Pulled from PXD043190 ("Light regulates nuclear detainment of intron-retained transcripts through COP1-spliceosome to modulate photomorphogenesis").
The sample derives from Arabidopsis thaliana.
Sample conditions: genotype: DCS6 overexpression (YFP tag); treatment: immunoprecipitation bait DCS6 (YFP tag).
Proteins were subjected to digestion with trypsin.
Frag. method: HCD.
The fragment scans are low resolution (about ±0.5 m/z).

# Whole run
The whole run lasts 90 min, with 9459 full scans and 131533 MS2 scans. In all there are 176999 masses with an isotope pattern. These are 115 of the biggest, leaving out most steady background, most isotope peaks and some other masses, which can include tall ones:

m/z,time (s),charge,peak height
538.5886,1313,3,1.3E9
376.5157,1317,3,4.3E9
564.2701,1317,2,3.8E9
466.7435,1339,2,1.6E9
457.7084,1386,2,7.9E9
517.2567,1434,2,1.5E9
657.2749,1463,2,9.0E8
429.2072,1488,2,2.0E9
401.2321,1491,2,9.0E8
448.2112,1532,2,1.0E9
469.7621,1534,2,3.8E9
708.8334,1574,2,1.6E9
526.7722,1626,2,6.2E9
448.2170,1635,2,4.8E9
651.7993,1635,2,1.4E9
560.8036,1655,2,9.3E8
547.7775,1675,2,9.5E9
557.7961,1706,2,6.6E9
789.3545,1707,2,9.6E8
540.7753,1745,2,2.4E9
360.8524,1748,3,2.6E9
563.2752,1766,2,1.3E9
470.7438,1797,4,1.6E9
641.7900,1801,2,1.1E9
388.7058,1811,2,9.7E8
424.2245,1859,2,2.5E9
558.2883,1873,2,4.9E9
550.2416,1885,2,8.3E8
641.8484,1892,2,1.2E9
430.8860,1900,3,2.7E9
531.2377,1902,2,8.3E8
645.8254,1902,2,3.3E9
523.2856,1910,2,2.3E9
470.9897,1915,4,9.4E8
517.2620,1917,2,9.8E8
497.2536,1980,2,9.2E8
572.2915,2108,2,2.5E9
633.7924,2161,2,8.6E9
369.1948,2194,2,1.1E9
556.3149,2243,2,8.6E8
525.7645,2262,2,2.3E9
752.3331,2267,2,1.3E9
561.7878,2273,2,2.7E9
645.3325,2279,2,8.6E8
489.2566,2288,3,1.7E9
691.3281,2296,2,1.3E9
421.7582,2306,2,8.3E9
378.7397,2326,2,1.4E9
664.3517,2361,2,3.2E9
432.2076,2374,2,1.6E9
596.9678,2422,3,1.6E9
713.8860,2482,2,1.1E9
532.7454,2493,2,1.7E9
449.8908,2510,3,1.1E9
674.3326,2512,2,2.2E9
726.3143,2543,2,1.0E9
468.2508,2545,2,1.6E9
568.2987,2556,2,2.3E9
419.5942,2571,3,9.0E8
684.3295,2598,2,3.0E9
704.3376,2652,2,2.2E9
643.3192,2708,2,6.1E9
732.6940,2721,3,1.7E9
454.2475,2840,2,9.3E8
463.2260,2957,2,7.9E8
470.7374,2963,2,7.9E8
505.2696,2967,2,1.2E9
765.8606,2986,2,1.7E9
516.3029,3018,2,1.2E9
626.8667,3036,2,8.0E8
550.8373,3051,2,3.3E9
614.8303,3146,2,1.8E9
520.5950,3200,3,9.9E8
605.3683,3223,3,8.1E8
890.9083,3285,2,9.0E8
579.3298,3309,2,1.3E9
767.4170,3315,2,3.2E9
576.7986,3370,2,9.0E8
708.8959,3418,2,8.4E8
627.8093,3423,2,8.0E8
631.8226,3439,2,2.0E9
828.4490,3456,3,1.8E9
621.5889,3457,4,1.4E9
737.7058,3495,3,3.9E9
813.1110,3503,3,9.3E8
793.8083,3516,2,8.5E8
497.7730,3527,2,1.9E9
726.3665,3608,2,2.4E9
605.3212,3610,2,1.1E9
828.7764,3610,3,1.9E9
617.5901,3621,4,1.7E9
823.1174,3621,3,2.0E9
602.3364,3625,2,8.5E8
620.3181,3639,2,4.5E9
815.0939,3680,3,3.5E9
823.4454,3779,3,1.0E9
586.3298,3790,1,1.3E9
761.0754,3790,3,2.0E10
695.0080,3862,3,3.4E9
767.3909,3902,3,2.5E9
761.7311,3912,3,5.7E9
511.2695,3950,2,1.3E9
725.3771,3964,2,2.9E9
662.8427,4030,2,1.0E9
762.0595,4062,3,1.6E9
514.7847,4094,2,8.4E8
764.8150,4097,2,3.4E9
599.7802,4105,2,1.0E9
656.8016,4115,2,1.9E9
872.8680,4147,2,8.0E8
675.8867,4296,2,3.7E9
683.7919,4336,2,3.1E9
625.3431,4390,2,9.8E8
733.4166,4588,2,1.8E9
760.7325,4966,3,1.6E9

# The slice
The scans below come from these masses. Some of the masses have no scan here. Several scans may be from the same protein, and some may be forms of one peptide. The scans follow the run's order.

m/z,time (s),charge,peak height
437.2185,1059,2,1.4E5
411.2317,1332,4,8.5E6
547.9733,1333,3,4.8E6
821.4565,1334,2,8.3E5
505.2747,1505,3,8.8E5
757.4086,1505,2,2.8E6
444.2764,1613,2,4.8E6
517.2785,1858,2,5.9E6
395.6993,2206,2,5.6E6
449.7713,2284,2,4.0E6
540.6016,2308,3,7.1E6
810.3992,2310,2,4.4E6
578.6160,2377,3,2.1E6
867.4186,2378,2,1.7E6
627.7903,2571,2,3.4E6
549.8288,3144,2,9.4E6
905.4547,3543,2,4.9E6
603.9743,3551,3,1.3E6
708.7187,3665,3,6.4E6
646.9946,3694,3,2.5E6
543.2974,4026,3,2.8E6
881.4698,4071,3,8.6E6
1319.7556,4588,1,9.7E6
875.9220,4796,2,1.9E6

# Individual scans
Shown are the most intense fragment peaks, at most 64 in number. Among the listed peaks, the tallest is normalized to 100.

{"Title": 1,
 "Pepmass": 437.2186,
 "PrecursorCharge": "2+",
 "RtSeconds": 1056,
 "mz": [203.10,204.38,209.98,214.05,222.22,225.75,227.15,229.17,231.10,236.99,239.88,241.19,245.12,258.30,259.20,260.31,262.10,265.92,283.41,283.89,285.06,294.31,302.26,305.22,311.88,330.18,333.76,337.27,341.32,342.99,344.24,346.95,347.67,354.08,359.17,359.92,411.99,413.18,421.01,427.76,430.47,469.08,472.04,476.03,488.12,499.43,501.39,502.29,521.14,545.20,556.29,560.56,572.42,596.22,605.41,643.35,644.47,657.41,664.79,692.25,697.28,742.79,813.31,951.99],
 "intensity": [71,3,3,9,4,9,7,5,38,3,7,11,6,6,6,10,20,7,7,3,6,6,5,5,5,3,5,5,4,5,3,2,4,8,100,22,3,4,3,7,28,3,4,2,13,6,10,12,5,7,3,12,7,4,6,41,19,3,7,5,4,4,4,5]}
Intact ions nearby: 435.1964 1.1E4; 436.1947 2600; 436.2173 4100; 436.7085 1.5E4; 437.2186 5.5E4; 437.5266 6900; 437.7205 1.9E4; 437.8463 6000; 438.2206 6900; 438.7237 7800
Ion assignments: 262.10 y_2, 359.17 y_3, 501.39 y_5, 643.35 y_7, 231.10 b_2, 302.26 b_3, 245.12 y_2-NH3, 413.18 y_4-NH3, 214.05 b_2-NH3, 203.10 a_2, 644.47 y_7 isotope
Call: TEAAAAPDK
Estimated probability: 99%
Runners-up: none in contention

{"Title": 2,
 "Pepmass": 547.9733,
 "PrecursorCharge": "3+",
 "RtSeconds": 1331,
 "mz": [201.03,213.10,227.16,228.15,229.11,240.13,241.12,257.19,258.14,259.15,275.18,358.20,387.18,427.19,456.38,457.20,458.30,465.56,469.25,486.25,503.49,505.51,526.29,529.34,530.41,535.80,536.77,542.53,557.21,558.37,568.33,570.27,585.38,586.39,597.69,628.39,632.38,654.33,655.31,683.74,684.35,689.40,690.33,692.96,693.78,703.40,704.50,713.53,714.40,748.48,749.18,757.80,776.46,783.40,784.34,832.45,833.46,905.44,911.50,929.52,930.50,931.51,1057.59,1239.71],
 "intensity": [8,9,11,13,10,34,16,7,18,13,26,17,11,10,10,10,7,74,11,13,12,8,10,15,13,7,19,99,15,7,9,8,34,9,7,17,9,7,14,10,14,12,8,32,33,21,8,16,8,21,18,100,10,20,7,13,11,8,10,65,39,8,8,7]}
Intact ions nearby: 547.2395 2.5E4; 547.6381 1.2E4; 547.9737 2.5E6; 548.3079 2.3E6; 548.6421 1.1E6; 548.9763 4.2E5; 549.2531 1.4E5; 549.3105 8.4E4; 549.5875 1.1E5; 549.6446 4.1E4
Ion assignments: 275.18 y_2, 632.38 y_5, 703.40 y_6, 832.45 y_7, 929.52 y_8, 465.56 y_8^2, 1057.59 y_9, 529.34 y_9^2, 628.39 y_11^2, 692.96 y_12^2, 757.80 y_13^2, 258.14 b_2, 387.18 b_3, 486.25 b_4, 585.38 b_5, 713.53 b_6, 570.27 b_10^2, 257.19 y_2-H2O, 240.13 b_2-H2O, 469.25 b_4-NH3, 568.33 b_5-NH3, 505.51 y_13^3 or b_9^2, 748.48 b_13^2 or y_13-H2O^2, 911.50 y_8-H2O or a_8, 586.39 b_5 isotope, 704.50 y_6 isotope, 714.40 b_6 isotope, 930.50 y_8 isotope
Call: KEEVVKPEAEVEKK
Estimated probability: 99%
Runners-up: none in contention

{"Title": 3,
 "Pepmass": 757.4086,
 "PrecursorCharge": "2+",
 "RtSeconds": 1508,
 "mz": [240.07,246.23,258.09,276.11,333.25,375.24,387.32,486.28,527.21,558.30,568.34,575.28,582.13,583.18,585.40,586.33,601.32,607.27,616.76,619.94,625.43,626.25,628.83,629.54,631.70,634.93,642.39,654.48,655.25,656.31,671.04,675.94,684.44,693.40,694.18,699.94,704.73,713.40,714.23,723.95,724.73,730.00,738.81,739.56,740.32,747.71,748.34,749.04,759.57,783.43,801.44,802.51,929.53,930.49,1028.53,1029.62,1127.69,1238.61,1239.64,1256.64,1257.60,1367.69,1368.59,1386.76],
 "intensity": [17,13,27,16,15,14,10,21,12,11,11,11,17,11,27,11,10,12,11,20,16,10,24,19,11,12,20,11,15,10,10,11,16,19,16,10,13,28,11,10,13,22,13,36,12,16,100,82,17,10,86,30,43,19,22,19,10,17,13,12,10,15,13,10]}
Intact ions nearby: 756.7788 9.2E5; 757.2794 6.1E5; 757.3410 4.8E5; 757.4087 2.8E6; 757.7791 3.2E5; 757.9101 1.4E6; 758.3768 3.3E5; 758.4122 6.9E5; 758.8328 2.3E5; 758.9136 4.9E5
Compared with scan 2, the neutral mass is about 128.10 Da lighter. The peaks in common include that scan's b_2, b_3, b_4, b_5 and b_6. Moved by the same mass, divided by the ion's charge: scan 2's y_6 to 575.28 (y_5 here), y_8 to 801.44 (y_7 here), y_9 to 929.53 (y_8 here), y_12^2 to 628.83 (y_11^2 here), y_13^2 to 693.40 (y_12^2 here).
Ion assignments: 276.11 y_2, 375.24 y_3, 575.28 y_5, 801.44 y_7, 929.53 y_8, 1028.53 y_9, 1127.69 y_10, 1256.64 y_11, 628.83 y_11^2, 693.40 y_12^2, 258.09 b_2, 387.32 b_3, 486.28 b_4, 585.40 b_5, 713.40 b_6, 1238.61 b_11, 1367.69 b_12, 558.30 y_5-NH3, 783.43 y_7-H2O, 240.07 b_2-H2O, 568.34 b_5-NH3, 619.94 b_11^2 or y_11-H2O^2, 684.44 b_12^2 or y_12-H2O^2, 748.34 precursor-H2O^2, 586.33 b_5 isotope, 714.23 b_6 isotope, 802.51 y_7 isotope, 930.49 y_8 isotope, 1257.60 y_11 isotope, 1368.59 b_12 isotope
Call: KEEVVKPEAEVEK
Estimated probability: 99%
Runners-up: none in contention

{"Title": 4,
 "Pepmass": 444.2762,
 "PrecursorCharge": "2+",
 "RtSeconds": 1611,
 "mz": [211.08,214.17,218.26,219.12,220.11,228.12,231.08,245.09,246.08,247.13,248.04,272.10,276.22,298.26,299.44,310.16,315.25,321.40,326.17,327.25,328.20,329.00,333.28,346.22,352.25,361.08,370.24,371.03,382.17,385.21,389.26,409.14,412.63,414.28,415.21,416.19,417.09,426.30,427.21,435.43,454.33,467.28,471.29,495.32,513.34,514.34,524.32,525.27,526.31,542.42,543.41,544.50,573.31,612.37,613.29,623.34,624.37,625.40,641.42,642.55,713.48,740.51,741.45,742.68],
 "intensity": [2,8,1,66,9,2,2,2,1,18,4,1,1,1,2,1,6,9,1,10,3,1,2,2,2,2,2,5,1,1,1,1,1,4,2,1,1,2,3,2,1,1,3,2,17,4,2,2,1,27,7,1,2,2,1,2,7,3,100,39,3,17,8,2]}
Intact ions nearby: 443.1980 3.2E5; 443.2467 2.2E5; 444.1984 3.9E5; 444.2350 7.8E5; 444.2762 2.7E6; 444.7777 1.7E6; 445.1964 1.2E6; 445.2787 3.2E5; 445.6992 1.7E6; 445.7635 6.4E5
Ion assignments: 315.25 y_3, 471.29 y_4, 542.42 y_5, 641.42 y_6, 321.40 y_6^2, 740.51 y_7, 247.13 b_2, 741.45 b_7, 525.27 y_5-NH3, 624.37 y_6-NH3, 219.12 a_2, 713.48 a_7, 543.41 y_5 isotope, 625.40 y_6-NH3 isotope, 642.55 y_6 isotope
Call: FVVARPAK
Estimated probability: 99%
Runners-up: none in contention

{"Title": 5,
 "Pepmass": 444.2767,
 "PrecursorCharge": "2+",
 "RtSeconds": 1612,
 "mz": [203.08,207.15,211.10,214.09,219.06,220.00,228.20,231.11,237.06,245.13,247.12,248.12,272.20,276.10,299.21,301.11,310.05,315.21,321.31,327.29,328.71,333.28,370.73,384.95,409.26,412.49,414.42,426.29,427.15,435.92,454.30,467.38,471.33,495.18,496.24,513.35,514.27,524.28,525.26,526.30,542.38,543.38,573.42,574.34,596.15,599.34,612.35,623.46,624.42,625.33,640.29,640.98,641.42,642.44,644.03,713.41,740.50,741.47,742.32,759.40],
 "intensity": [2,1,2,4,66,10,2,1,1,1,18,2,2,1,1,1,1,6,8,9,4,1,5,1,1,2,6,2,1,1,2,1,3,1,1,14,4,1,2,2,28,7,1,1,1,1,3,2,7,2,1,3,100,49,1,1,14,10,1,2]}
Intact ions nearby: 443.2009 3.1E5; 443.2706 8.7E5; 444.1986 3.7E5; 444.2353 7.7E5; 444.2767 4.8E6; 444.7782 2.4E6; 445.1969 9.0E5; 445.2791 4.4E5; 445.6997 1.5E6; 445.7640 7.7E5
Same precursor as scan 4 and at about the same time. Shared peaks include scan 4's b_2, b_7, y_3, y_4, y_5, y_6, y_6^2 and y_7.
Ion assignments: 315.21 y_3, 471.33 y_4, 542.38 y_5, 641.42 y_6, 321.31 y_6^2, 740.50 y_7, 370.73 y_7^2, 247.12 b_2, 741.47 b_7, 525.26 y_5-NH3, 623.46 y_6-H2O, 624.42 y_6-NH3, 219.06 a_2, 543.38 y_5 isotope, 625.33 y_6-NH3 isotope, 642.44 y_6 isotope, 742.32 b_7 isotope
Call: FVVARPAK
Estimated probability: 99%
Runners-up: none in contention

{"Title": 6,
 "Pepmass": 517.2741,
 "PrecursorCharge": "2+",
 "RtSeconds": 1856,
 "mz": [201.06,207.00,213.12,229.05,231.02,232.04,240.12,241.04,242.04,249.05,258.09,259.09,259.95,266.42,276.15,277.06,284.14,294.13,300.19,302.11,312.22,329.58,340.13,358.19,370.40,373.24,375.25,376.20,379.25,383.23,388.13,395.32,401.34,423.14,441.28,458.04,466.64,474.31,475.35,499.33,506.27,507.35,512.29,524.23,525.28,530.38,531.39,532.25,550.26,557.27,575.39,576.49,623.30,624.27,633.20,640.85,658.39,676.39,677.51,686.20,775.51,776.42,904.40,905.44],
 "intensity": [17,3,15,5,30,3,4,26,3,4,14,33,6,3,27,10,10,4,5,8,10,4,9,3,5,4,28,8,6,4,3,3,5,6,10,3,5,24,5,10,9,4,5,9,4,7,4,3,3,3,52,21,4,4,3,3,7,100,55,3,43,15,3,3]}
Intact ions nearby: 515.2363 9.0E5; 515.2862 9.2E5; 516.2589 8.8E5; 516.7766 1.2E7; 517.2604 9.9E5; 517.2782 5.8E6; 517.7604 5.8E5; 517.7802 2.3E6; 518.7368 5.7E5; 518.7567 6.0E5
Ion assignments: 276.15 y_2, 375.25 y_3, 474.31 y_4, 575.39 y_5, 676.39 y_6, 775.51 y_7, 259.09 b_2, 258.09 y_2-H2O, 557.27 y_5-H2O, 658.39 y_6-H2O, 241.04 b_2-H2O, 340.13 b_3-H2O, 441.28 b_4-H2O, 231.02 a_2, 376.20 y_3 isotope, 475.35 y_4 isotope, 576.49 y_5 isotope, 677.51 y_6 isotope, 776.42 y_7 isotope
Call: EEVTTVVEK
Estimated probability: 99%
Runners-up: none in contention

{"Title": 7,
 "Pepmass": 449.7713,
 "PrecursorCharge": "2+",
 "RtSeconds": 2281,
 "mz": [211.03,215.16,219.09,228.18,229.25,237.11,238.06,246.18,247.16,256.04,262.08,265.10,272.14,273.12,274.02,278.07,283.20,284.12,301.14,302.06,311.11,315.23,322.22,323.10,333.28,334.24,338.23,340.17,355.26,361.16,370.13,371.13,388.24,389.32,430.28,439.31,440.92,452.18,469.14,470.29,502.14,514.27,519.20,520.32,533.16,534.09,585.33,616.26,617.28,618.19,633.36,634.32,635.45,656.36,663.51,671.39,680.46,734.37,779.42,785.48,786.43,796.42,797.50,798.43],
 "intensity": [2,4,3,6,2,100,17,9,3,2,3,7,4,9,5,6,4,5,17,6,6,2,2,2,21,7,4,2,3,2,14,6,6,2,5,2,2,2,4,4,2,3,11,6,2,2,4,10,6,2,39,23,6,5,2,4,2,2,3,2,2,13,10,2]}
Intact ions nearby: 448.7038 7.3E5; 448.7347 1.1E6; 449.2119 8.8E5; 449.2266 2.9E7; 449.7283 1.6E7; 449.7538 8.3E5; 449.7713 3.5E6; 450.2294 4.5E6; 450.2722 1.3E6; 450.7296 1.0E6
Ion assignments: 219.09 y_2, 333.28 y_4, 430.28 y_5, 671.39 y_7, 785.48 y_8, 228.18 b_2, 779.42 b_8, 663.51 b_7-NH3
Call: LNLKPGGVT
Estimated probability: 75%
Runners-up: none in contention

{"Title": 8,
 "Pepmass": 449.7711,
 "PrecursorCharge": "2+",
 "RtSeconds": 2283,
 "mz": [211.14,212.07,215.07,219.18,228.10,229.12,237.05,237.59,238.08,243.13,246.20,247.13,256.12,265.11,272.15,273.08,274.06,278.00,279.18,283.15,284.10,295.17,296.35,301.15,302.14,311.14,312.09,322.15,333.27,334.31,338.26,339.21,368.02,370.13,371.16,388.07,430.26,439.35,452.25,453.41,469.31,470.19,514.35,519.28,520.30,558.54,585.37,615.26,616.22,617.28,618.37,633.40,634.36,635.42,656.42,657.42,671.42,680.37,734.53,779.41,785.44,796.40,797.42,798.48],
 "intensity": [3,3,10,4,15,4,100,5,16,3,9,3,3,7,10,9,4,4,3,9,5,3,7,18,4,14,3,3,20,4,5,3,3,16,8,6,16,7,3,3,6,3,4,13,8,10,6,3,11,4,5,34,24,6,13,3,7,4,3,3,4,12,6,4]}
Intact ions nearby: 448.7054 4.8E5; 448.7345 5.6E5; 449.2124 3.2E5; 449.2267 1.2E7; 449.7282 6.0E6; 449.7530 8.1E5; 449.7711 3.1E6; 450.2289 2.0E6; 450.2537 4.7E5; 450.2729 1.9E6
Ion assignments: 219.18 y_2, 333.27 y_4, 430.26 y_5, 558.54 y_6, 671.42 y_7, 785.44 y_8, 228.10 b_2, 469.31 b_4, 680.37 b_7, 779.41 b_8, 211.14 b_2-NH3, 452.25 b_4-NH3
Call: LNLKPGGVT
Estimated probability: 90%
Runners-up: none in contention

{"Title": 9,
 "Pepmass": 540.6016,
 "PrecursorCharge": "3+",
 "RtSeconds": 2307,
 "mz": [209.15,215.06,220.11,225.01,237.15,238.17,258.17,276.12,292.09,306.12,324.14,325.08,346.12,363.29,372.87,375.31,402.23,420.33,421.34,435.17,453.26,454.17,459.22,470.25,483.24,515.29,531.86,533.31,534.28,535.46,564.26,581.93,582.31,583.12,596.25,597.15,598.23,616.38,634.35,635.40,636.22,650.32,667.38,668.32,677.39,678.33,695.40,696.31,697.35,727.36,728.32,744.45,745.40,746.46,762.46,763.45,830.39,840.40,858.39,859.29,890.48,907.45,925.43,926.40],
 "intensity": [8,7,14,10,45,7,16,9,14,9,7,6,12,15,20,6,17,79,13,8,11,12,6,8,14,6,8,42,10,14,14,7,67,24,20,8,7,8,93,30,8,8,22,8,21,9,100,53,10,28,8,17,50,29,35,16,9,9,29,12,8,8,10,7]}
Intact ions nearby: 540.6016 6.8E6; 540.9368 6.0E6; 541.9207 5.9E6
Ion assignments: 276.12 y_2, 363.29 y_3, 420.33 y_4, 533.31 y_5, 634.35 y_6, 762.46 y_7, 925.43 y_8, 237.15 b_2, 324.14 b_3, 453.26 b_4, 582.31 b_5, 695.40 b_6, 858.39 b_7, 258.17 y_2-H2O, 402.23 y_4-H2O, 515.29 y_5-H2O, 616.38 y_6-H2O, 744.45 y_7-H2O, 907.45 y_8-H2O, 564.26 b_5-H2O, 677.39 b_6-H2O, 840.40 b_7-H2O, 535.46 b_9-H2O^2, 209.15 a_2, 667.38 a_6, 421.34 y_4 isotope, 534.28 y_5 isotope, 583.12 b_5 isotope, 635.40 y_6 isotope, 678.33 b_6-H2O isotope, 696.31 b_6 isotope, 763.45 y_7 isotope, 859.29 b_7 isotope, 926.40 y_8 isotope
Call: VHSEELYQTIGSEK
Estimated probability: 99%
Runners-up: none in contention

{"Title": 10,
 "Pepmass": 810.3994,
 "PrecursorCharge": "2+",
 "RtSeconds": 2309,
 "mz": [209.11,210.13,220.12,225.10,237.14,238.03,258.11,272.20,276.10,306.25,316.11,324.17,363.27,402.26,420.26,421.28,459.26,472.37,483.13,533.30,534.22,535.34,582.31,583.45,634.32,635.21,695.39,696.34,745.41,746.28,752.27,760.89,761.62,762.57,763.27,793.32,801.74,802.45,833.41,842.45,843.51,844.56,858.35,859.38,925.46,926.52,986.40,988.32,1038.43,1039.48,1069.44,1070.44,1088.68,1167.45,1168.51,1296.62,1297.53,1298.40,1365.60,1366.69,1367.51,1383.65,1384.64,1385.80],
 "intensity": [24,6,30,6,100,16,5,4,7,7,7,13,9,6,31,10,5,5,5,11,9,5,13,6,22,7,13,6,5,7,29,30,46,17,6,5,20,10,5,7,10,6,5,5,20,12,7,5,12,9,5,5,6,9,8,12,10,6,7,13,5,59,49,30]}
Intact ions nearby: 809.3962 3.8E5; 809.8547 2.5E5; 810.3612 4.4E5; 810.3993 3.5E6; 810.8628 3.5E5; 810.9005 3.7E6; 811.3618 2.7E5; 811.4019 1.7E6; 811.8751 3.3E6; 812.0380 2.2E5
The same neutral mass as scan 9, at another charge and at about the same time. The peaks in common include that scan's b_6, b_7, y_2, y_3, y_4, y_5, y_6 and y_8.
Ion assignments: 276.10 y_2, 363.27 y_3, 420.26 y_4, 533.30 y_5, 634.32 y_6, 925.46 y_8, 1038.43 y_9, 1167.45 y_10, 1296.62 y_11, 1383.65 y_12, 760.89 y_13^2, 237.14 b_2, 324.17 b_3, 582.31 b_5, 695.39 b_6, 858.35 b_7, 986.40 b_8, 258.11 y_2-H2O, 402.26 y_4-H2O, 745.41 y_7-NH3, 1365.60 y_12-H2O, 1366.69 y_12-NH3, 306.25 b_3-H2O, 1069.44 b_9-H2O, 209.11 a_2, 421.28 y_4 isotope, 583.45 b_5 isotope, 635.21 y_6 isotope, 696.34 b_6 isotope, 926.52 y_8 isotope, 1039.48 y_9 isotope, 1168.51 y_10 isotope, 1297.53 y_11 isotope, 1367.51 y_12-NH3 isotope, 1384.64 y_12 isotope
Call: VHSEELYQTIGSEK
Estimated probability: 99%
Runners-up: none in contention

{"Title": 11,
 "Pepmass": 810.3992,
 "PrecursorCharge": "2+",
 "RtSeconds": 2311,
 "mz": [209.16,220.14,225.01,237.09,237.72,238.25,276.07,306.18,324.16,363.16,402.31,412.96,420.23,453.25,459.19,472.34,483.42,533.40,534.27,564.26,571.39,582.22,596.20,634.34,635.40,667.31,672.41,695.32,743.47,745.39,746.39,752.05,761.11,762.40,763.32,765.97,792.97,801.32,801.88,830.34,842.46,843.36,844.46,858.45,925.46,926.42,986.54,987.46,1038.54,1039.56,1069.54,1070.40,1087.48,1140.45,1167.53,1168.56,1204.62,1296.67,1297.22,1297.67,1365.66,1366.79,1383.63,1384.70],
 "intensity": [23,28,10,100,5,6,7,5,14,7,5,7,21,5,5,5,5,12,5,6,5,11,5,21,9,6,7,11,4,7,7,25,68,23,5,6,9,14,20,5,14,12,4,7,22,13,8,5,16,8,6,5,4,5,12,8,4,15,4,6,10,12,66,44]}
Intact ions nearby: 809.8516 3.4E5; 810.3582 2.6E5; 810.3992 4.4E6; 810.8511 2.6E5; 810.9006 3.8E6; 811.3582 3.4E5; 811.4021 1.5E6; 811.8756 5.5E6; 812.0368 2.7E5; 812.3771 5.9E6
Same precursor as scan 10 and at about the same time. Recurring here: that scan's y_5, y_6, y_8, y_9, y_10, y_11, y_12 and y_13^2.
Ion assignments: 276.07 y_2, 363.16 y_3, 420.23 y_4, 533.40 y_5, 634.34 y_6, 762.40 y_7, 925.46 y_8, 1038.54 y_9, 1167.53 y_10, 1296.67 y_11, 1383.63 y_12, 761.11 y_13^2, 237.09 b_2, 324.16 b_3, 453.25 b_4, 582.22 b_5, 695.32 b_6, 858.45 b_7, 986.54 b_8, 1087.48 b_9, 402.31 y_4-H2O, 745.39 y_7-NH3, 1365.66 y_12-H2O, 752.05 y_13-H2O^2, 220.14 b_2-NH3, 306.18 b_3-H2O, 564.26 b_5-H2O, 1069.54 b_9-H2O, 209.16 a_2, 667.31 a_6, 830.34 a_7, 801.32 precursor-H2O^2, 534.27 y_5 isotope, 635.40 y_6 isotope, 763.32 y_7 isotope, 926.42 y_8 isotope, 987.46 b_8 isotope, 1039.56 y_9 isotope, 1168.56 y_10 isotope, 1384.70 y_12 isotope
Call: VHSEELYQTIGSEK
Estimated probability: 99%
Runners-up: none in contention

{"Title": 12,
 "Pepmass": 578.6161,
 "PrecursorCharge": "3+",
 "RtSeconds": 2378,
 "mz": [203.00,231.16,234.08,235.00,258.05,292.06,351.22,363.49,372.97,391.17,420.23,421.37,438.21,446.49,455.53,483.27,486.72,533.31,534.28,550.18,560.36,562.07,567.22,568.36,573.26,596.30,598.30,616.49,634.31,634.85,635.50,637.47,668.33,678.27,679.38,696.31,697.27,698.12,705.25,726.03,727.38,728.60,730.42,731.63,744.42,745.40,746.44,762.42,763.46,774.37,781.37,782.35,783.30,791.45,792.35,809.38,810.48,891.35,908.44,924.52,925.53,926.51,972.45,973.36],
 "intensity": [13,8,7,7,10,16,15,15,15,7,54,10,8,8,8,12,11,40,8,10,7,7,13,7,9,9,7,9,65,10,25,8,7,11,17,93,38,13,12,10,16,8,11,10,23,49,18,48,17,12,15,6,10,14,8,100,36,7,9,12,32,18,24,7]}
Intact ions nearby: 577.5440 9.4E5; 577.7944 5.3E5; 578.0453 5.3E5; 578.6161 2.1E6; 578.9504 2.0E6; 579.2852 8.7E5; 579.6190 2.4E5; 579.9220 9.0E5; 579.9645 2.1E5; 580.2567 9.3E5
Relative to scan 10, the neutral mass is about 114.04 Da heavier. The peaks in common include scan 10's y_4, y_5, y_6 and y_8. Shifted by that mass: scan 10's b_2 to 351.22 (b_3 here), b_3 to 438.21 (b_4 here), b_5 to 696.31 (b_6 here), b_6 to 809.38 (b_7 here), b_7 to 972.45 (b_8 here).
Ion assignments: 420.23 y_4, 533.31 y_5, 634.31 y_6, 762.42 y_7, 925.53 y_8, 351.22 b_3, 438.21 b_4, 567.22 b_5, 696.31 b_6, 809.38 b_7, 972.45 b_8, 486.72 b_8^2, 744.42 y_7-H2O, 908.44 y_8-NH3, 678.27 b_6-H2O, 668.33 a_6, 421.37 y_4 isotope, 534.28 y_5 isotope, 697.27 b_6 isotope, 763.46 y_7 isotope, 926.51 y_8 isotope, 973.36 b_8 isotope
Call: NVHSEELYQTIGSEK
Estimated probability: 99%
Runners-up: none in contention

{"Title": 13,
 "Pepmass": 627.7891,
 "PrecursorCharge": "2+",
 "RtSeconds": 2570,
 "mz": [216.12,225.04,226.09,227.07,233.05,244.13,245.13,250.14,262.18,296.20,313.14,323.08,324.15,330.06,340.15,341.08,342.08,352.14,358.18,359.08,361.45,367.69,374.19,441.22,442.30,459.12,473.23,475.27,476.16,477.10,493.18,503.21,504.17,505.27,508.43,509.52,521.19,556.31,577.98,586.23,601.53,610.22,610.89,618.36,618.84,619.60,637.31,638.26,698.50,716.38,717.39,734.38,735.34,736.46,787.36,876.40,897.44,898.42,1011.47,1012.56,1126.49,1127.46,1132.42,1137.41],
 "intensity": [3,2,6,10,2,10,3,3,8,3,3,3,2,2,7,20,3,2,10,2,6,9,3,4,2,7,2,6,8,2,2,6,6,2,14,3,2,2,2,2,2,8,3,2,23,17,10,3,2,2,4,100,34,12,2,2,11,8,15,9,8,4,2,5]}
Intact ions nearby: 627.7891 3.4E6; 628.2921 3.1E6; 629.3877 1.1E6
Ion assignments: 262.18 y_2, 508.43 y_4, 637.31 y_5, 734.38 y_6, 367.69 y_6^2, 897.44 y_7, 1011.47 y_8, 1126.49 y_9, 244.13 b_2, 358.18 b_3, 521.19 b_4, 618.36 b_5, 716.38 y_6-H2O, 717.39 y_6-NH3, 226.09 b_2-H2O, 227.07 b_2-NH3, 340.15 b_3-H2O, 341.08 b_3-NH3, 503.21 b_4-H2O, 504.17 b_4-NH3, 876.40 b_7-H2O, 216.12 a_2, 493.18 a_4, 618.84 precursor-H2O^2, 359.08 b_3 isotope, 505.27 b_4-NH3 isotope, 509.52 y_4 isotope, 638.26 y_5 isotope, 735.34 y_6 isotope, 1012.56 y_8 isotope, 1127.46 y_9 isotope
Call: QDNYPEFVSR
Estimated probability: 99%
Runners-up: none in contention

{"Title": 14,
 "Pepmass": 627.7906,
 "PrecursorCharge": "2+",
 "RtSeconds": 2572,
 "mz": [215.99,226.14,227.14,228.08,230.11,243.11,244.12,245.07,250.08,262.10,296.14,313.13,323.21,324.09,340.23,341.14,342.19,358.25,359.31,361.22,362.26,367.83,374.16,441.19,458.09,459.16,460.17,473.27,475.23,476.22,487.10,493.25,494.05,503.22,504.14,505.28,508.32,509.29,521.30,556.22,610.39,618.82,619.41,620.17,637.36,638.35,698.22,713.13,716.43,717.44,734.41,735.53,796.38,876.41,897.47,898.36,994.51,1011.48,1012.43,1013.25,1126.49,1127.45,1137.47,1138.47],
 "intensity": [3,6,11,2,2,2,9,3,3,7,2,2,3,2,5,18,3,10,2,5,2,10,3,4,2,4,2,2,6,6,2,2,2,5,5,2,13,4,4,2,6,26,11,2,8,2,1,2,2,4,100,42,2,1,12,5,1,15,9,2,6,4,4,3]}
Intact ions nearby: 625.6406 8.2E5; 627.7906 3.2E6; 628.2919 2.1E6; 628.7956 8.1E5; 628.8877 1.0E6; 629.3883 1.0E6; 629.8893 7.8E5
Same precursor as scan 13 and at about the same time. Recurring here: scan 13's y_2, y_4, y_5, y_6, y_6^2, y_7, y_8 and y_9.
Ion assignments: 262.10 y_2, 361.22 y_3, 508.32 y_4, 637.36 y_5, 734.41 y_6, 367.83 y_6^2, 897.47 y_7, 1011.48 y_8, 1126.49 y_9, 244.12 b_2, 358.25 b_3, 521.30 b_4, 716.43 y_6-H2O, 717.44 y_6-NH3, 226.14 b_2-H2O, 227.14 b_2-NH3, 340.23 b_3-H2O, 341.14 b_3-NH3, 503.22 b_4-H2O, 504.14 b_4-NH3, 876.41 b_7-H2O, 493.25 a_4, 618.82 precursor-H2O^2, 359.31 b_3 isotope, 362.26 y_3 isotope, 505.28 b_4-NH3 isotope, 509.29 y_4 isotope, 638.35 y_5 isotope, 735.53 y_6 isotope, 898.36 y_7 isotope, 1012.43 y_8 isotope, 1127.45 y_9 isotope
Call: QDNYPEFVSR
Estimated probability: 99%
Runners-up: none in contention

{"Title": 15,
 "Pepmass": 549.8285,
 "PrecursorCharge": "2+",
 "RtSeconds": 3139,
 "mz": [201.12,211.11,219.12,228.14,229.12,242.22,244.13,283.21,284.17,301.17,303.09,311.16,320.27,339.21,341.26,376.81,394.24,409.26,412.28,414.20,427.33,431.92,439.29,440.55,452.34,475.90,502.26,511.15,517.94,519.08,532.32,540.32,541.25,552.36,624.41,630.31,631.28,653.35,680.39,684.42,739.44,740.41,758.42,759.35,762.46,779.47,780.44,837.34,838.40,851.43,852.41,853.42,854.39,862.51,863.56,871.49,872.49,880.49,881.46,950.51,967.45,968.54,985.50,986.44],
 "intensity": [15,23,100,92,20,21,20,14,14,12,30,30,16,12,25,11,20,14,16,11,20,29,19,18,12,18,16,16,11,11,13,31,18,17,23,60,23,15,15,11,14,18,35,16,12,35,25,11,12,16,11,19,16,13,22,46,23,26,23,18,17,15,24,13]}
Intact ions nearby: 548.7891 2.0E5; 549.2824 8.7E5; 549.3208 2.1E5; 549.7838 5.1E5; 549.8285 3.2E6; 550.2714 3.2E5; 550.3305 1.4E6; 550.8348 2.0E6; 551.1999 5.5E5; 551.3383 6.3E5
Relative to scan 8, the neutral mass is about 200.11 Da heavier. Shared peaks include that scan's b_2, b_7 and b_8. Shifted by that mass: that scan's y_5 to 630.31 (y_7 here), y_6 to 758.42 (y_8 here), y_7 to 871.49 (y_9 here), y_8 to 985.50 (y_10 here).
Ion assignments: 219.12 y_2, 320.27 y_3, 630.31 y_7, 758.42 y_8, 871.49 y_9, 985.50 y_10, 228.14 b_2, 341.26 b_3, 680.39 b_7, 779.47 b_8, 880.49 b_9, 967.45 b_10, 201.12 y_2-H2O, 740.41 y_8-H2O, 211.11 b_2-NH3, 452.34 b_4-NH3, 762.46 b_8-NH3, 862.51 b_9-H2O, 950.51 b_10-NH3, 631.28 y_7 isotope, 759.35 y_8 isotope, 872.49 y_9 isotope, 986.44 y_10 isotope
Call: LNLKPGGVTSL
Estimated probability: 99%
Runners-up: none in contention

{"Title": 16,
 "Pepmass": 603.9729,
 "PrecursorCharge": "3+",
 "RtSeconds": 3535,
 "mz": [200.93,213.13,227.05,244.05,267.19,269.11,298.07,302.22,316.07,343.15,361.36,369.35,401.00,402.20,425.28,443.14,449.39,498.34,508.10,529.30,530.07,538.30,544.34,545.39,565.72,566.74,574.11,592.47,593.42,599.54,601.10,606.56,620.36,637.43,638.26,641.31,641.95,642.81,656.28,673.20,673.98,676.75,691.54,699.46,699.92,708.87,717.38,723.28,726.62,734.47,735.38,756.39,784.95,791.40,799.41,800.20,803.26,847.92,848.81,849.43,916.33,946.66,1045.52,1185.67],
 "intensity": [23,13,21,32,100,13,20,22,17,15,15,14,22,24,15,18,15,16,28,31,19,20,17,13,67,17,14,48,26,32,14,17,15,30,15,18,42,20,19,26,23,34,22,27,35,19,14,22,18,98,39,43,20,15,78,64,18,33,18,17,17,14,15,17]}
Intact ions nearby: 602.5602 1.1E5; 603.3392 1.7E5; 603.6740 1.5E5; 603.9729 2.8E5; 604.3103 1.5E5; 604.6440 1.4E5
Compared with scan 14, the neutral mass is about 555.33 Da heavier. Recurring here: scan 14's y_3, y_5 and y_6.
Ion assignments: 361.36 y_3, 637.43 y_5, 734.47 y_6, 449.39 y_7^2, 213.13 b_2, 443.14 b_4, 620.36 y_5-NH3, 717.38 y_6-NH3, 425.28 b_4-H2O, 538.30 b_5-H2O, 799.41 b_7 or y_13^2, 638.26 y_5 isotope, 735.38 y_6 isotope
Call: VIETLQDNYPEFVSR
Estimated probability: 99%
Runners-up: none in contention

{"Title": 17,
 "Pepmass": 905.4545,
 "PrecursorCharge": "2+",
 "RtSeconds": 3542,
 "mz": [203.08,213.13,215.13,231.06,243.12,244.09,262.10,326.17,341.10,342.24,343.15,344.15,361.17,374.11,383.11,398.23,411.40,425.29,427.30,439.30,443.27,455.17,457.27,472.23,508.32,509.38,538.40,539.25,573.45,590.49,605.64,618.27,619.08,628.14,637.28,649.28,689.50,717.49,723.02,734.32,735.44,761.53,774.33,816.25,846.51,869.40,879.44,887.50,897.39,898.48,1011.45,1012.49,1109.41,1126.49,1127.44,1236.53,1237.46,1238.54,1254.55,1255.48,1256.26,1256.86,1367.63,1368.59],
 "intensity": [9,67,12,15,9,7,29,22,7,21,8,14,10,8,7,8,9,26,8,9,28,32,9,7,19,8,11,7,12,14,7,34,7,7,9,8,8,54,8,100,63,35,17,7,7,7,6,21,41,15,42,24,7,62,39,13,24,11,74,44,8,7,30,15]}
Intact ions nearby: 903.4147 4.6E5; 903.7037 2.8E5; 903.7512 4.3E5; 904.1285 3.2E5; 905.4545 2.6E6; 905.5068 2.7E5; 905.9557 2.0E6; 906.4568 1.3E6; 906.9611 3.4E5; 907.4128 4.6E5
Same neutral mass as scan 16, in a different charge state and at about the same time. Recurring here: that scan's b_2, b_4, y_3, y_5 and y_6.
Ion assignments: 262.10 y_2, 361.17 y_3, 508.32 y_4, 637.28 y_5, 734.32 y_6, 897.39 y_7, 1011.45 y_8, 1126.49 y_9, 1254.55 y_10, 1367.63 y_11, 213.13 b_2, 342.24 b_3, 443.27 b_4, 344.15 y_3-NH3, 879.44 y_7-H2O, 1109.41 y_9-NH3, 1236.53 y_10-H2O, 1237.46 y_10-NH3, 425.29 b_4-H2O, 538.40 b_5-H2O, 509.38 y_4 isotope, 898.48 y_7 isotope, 1012.49 y_8 isotope, 1127.44 y_9 isotope, 1238.54 y_10-NH3 isotope, 1255.48 y_10 isotope, 1368.59 y_11 isotope
Call: VIETLQDNYPEFVSR
Estimated probability: 99%
Runners-up: none in contention

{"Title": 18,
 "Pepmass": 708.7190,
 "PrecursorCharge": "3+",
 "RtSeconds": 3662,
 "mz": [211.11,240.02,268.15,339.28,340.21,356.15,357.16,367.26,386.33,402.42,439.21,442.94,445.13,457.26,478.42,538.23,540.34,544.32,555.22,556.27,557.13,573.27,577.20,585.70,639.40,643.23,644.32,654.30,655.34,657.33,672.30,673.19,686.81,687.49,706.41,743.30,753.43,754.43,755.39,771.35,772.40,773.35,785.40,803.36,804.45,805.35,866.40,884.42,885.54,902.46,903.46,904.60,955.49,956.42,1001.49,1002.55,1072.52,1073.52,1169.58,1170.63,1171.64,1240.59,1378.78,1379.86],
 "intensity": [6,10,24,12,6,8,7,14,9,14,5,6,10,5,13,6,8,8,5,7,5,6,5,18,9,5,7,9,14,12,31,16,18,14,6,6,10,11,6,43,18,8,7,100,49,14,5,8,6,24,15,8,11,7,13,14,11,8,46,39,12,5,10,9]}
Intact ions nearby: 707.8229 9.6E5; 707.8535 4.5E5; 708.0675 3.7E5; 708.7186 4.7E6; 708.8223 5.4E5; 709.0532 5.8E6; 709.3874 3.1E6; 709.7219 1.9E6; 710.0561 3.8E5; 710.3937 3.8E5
Ion assignments: 577.20 y_5, 706.41 y_6, 803.36 y_7, 402.42 y_7^2, 902.46 y_8, 1001.49 y_9, 1072.52 y_10, 1169.58 y_11, 585.70 y_11^2, 1240.59 y_12, 357.16 b_3, 573.27 b_5, 672.30 b_6, 771.35 b_7, 386.33 b_7^2, 955.49 b_9, 478.42 b_9^2, 785.40 y_7-H2O, 211.11 b_2-NH3, 555.22 b_5-H2O, 556.27 b_5-NH3, 654.30 b_6-H2O, 655.34 b_6-NH3, 753.43 b_7-H2O, 866.40 b_8-H2O, 644.32 a_6, 884.42 b_8 or y_17^2, 673.19 b_6 isotope, 772.40 b_7 isotope, 804.45 y_7 isotope, 903.46 y_8 isotope, 956.42 b_9 isotope, 1073.52 y_10 isotope, 1170.63 y_11 isotope
Call: QVESEVVIAPAVVPEETTVK
Estimated probability: 99%
Runners-up: none in contention

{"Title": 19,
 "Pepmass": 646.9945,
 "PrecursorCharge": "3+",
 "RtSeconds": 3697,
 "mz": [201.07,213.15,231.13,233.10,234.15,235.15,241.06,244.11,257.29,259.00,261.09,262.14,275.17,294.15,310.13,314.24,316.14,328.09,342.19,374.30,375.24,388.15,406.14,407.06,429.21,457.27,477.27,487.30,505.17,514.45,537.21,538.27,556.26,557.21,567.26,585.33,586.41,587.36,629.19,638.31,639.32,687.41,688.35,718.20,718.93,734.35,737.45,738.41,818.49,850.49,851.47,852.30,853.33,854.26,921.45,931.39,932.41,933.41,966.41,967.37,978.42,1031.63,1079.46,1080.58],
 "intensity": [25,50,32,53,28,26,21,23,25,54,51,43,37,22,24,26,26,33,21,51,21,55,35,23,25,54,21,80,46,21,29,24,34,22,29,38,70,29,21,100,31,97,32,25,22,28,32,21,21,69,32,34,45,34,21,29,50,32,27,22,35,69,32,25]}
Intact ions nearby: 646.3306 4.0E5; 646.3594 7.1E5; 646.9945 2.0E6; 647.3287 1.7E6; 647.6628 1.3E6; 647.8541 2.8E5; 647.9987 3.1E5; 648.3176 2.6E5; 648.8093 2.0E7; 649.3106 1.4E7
Ion assignments: 275.17 y_2, 374.30 y_3, 487.30 y_4, 586.41 y_5, 687.41 y_6, 850.49 y_7, 921.45 y_8, 978.42 y_9, 259.00 b_2, 406.14 b_3, 505.17 b_4, 241.06 b_2-H2O, 388.15 b_3-H2O, 231.13 a_2, 587.36 y_5 isotope, 688.35 y_6 isotope, 851.47 y_7 isotope
Call: EEFVPTEEGAYTVIVQK
Estimated probability: 99%
Runners-up: none in contention

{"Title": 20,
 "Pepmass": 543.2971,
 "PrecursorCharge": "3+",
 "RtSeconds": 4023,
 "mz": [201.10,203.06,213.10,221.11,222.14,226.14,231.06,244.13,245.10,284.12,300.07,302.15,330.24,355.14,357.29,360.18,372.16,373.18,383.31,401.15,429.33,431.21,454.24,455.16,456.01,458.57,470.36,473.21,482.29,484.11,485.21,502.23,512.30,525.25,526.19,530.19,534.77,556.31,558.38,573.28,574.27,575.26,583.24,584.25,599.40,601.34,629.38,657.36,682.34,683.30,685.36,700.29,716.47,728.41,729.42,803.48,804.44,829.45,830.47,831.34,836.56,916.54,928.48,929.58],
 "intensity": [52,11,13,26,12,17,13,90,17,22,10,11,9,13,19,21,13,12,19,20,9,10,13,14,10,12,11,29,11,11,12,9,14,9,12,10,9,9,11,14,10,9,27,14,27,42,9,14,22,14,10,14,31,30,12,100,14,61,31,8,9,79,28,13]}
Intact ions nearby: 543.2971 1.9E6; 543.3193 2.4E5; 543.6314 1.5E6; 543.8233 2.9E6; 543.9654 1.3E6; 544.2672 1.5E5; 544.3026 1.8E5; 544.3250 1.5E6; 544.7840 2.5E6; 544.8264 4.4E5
Ion assignments: 244.13 y_2, 357.29 y_3, 470.36 y_4, 599.40 y_5, 728.41 y_6, 829.45 y_7, 928.48 y_8, 201.10 b_2, 302.15 b_3, 401.15 b_4, 530.19 b_5, 601.34 b_6, 700.29 b_7, 226.14 y_2-H2O, 284.12 b_3-H2O, 583.24 b_6-H2O, 682.34 b_7-H2O, 502.23 a_5, 573.28 a_6, 729.42 y_6 isotope, 830.47 y_7 isotope, 929.58 y_8 isotope
Call: AETVEAVVTEEIIPK
Estimated probability: 99%
Runners-up: none in contention

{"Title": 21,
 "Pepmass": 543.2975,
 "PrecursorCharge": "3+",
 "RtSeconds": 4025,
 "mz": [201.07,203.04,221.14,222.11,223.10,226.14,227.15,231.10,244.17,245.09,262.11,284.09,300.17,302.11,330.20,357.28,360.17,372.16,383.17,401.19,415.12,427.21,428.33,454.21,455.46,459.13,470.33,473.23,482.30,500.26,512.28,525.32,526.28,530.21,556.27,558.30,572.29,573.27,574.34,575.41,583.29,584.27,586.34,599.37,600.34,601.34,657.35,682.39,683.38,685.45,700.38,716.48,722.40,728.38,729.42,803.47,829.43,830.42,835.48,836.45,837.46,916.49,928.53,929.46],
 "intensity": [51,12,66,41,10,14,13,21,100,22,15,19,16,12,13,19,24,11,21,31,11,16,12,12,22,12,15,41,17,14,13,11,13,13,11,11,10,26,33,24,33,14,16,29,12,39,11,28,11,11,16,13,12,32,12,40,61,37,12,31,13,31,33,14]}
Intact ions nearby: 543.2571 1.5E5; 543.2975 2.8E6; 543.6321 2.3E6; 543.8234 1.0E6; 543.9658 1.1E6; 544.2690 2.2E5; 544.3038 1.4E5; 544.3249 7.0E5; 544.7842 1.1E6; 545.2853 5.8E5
The same precursor as scan 20 and at about the same time. The peaks in common include that scan's b_7, y_2, y_3, y_4, y_5, y_6, y_7 and y_8.
Ion assignments: 244.17 y_2, 357.28 y_3, 470.33 y_4, 599.37 y_5, 300.17 y_5^2, 728.38 y_6, 829.43 y_7, 928.53 y_8, 201.07 b_2, 302.11 b_3, 401.19 b_4, 530.21 b_5, 601.34 b_6, 700.38 b_7, 226.14 y_2-H2O, 284.09 b_3-H2O, 383.17 b_4-H2O, 583.29 b_6-H2O, 573.27 a_6, 584.27 b_6-H2O isotope, 600.34 y_5 isotope, 729.42 y_6 isotope, 830.42 y_7 isotope, 929.46 y_8 isotope
Call: AETVEAVVTEEIIPK
Estimated probability: 99%
Runners-up: none in contention

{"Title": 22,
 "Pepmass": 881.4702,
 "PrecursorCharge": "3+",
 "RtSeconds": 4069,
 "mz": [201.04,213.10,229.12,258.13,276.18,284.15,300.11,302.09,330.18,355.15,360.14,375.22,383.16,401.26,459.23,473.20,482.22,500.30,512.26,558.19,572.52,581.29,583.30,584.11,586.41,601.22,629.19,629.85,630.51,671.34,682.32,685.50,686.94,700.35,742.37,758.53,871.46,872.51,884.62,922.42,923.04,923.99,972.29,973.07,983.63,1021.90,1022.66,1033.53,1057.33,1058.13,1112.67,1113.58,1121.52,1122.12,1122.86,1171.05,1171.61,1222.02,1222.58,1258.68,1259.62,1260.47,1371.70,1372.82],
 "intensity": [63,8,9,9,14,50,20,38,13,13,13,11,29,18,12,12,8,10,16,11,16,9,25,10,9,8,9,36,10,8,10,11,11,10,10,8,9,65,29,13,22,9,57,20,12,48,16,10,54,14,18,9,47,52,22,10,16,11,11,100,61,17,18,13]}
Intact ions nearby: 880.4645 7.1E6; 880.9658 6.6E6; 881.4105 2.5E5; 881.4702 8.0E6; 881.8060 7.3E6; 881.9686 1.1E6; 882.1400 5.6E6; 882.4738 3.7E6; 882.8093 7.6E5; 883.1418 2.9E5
Relative to scan 21, the neutral mass is about 1014.52 Da heavier. Recurring here: scan 21's b_2, b_3, b_4, b_6 and b_7. Shifted by that mass: scan 21's y_2 to 1258.68 (y_11 here), y_3 to 1371.70 (y_12 here).
Ion assignments: 276.18 y_2, 375.22 y_3, 1033.53 y_9, 581.29 y_10^2, 1258.68 y_11, 629.85 y_11^2, 1371.70 y_12, 922.42 y_16^2, 972.29 y_17^2, 1021.90 y_18^2, 1057.33 y_19^2, 1121.52 y_20^2, 1171.61 y_21^2, 1222.02 y_22^2, 201.04 b_2, 302.09 b_3, 401.26 b_4, 601.22 b_6, 700.35 b_7, 258.13 y_2-H2O, 1112.67 y_20-H2O^2, 284.15 b_3-H2O, 383.16 b_4-H2O, 512.26 b_5-H2O, 583.30 b_6-H2O, 682.32 b_7-H2O, 584.11 b_6-H2O isotope, 1259.62 y_11 isotope, 1372.82 y_12 isotope
Call: AETVEAVVTEEIIPKEEVTTVVEK
Estimated probability: 99%
Runners-up: none in contention

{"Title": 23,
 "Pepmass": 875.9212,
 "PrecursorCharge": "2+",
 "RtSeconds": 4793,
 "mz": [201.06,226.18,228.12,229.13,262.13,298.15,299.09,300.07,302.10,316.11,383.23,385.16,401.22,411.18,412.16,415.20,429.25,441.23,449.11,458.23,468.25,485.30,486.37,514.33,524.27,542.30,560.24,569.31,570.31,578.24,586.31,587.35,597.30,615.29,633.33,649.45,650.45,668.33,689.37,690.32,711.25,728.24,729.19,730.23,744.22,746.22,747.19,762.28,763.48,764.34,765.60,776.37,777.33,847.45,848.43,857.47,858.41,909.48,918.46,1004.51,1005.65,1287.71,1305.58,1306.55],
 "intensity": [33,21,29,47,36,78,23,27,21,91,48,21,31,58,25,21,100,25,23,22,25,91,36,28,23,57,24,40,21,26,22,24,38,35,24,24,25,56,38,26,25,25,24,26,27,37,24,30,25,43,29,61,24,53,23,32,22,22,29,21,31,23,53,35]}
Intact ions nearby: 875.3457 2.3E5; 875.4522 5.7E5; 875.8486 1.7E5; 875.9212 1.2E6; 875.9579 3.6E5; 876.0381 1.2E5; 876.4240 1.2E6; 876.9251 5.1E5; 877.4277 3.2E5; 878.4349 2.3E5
Ion assignments: 262.13 y_3, 690.32 y_7, 229.13 b_2, 316.11 b_3, 429.25 b_4, 542.30 b_5, 728.24 b_7, 857.47 b_8, 1004.51 b_9, 1305.58 b_12, 298.15 b_3-H2O, 411.18 b_4-H2O, 524.27 b_5-H2O, 201.06 a_2, 401.22 a_4, 514.33 a_5, 858.41 b_8 isotope, 1306.55 b_12 isotope
Call: IDSILGEEFGEDLATAA
Estimated probability: 99%
Runners-up: none in contention

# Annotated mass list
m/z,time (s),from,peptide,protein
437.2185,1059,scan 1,TEAAAAPDK,Expressed protein (O80858)
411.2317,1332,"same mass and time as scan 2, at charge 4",KEEVVKPEAEVEKK,PATL4
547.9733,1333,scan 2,KEEVVKPEAEVEKK,PATL4
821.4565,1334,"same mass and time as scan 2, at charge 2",KEEVVKPEAEVEKK,PATL4
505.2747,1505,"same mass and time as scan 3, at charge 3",KEEVVKPEAEVEK,PATL4
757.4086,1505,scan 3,KEEVVKPEAEVEK,PATL4
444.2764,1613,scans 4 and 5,FVVARPAK,PATL4
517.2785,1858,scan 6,EEVTTVVEK,PATL4
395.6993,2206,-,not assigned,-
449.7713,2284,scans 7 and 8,LNLKPGGVT,PATL4
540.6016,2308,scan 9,VHSEELYQTIGSEK,PATL4
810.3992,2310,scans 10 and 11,VHSEELYQTIGSEK,PATL4
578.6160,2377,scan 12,NVHSEELYQTIGSEK,PATL4
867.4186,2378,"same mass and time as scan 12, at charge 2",NVHSEELYQTIGSEK,PATL4
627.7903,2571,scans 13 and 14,QDNYPEFVSR,PATL4
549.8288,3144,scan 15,LNLKPGGVTSL,PATL4
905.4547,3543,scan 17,VIETLQDNYPEFVSR,PATL4
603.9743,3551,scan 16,VIETLQDNYPEFVSR,PATL4
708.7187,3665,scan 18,QVESEVVIAPAVVPEETTVK,PATL4
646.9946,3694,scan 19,EEFVPTEEGAYTVIVQK,PATL4
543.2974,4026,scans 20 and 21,AETVEAVVTEEIIPK,PATL4
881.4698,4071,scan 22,AETVEAVVTEEIIPKEEVTTVVEK,PATL4
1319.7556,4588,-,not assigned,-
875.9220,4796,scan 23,IDSILGEEFGEDLATAA,PATL4

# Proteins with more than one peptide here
- Scans 2, 3, 4, 5, 6, 8, 9, 10, 11, 12, 13, 14, 15, 16, 17, 18, 19, 20, 21, 22 and 23: 15 peptides of Patellin-4 (PATL4, Q94C59). These scans cover residues 11-30, 103-116, 142-165, 253-269, 284-298, 318-328, 352-366, 395-402 and 475-491 of its 540 residues. Scan 7 may belong here too.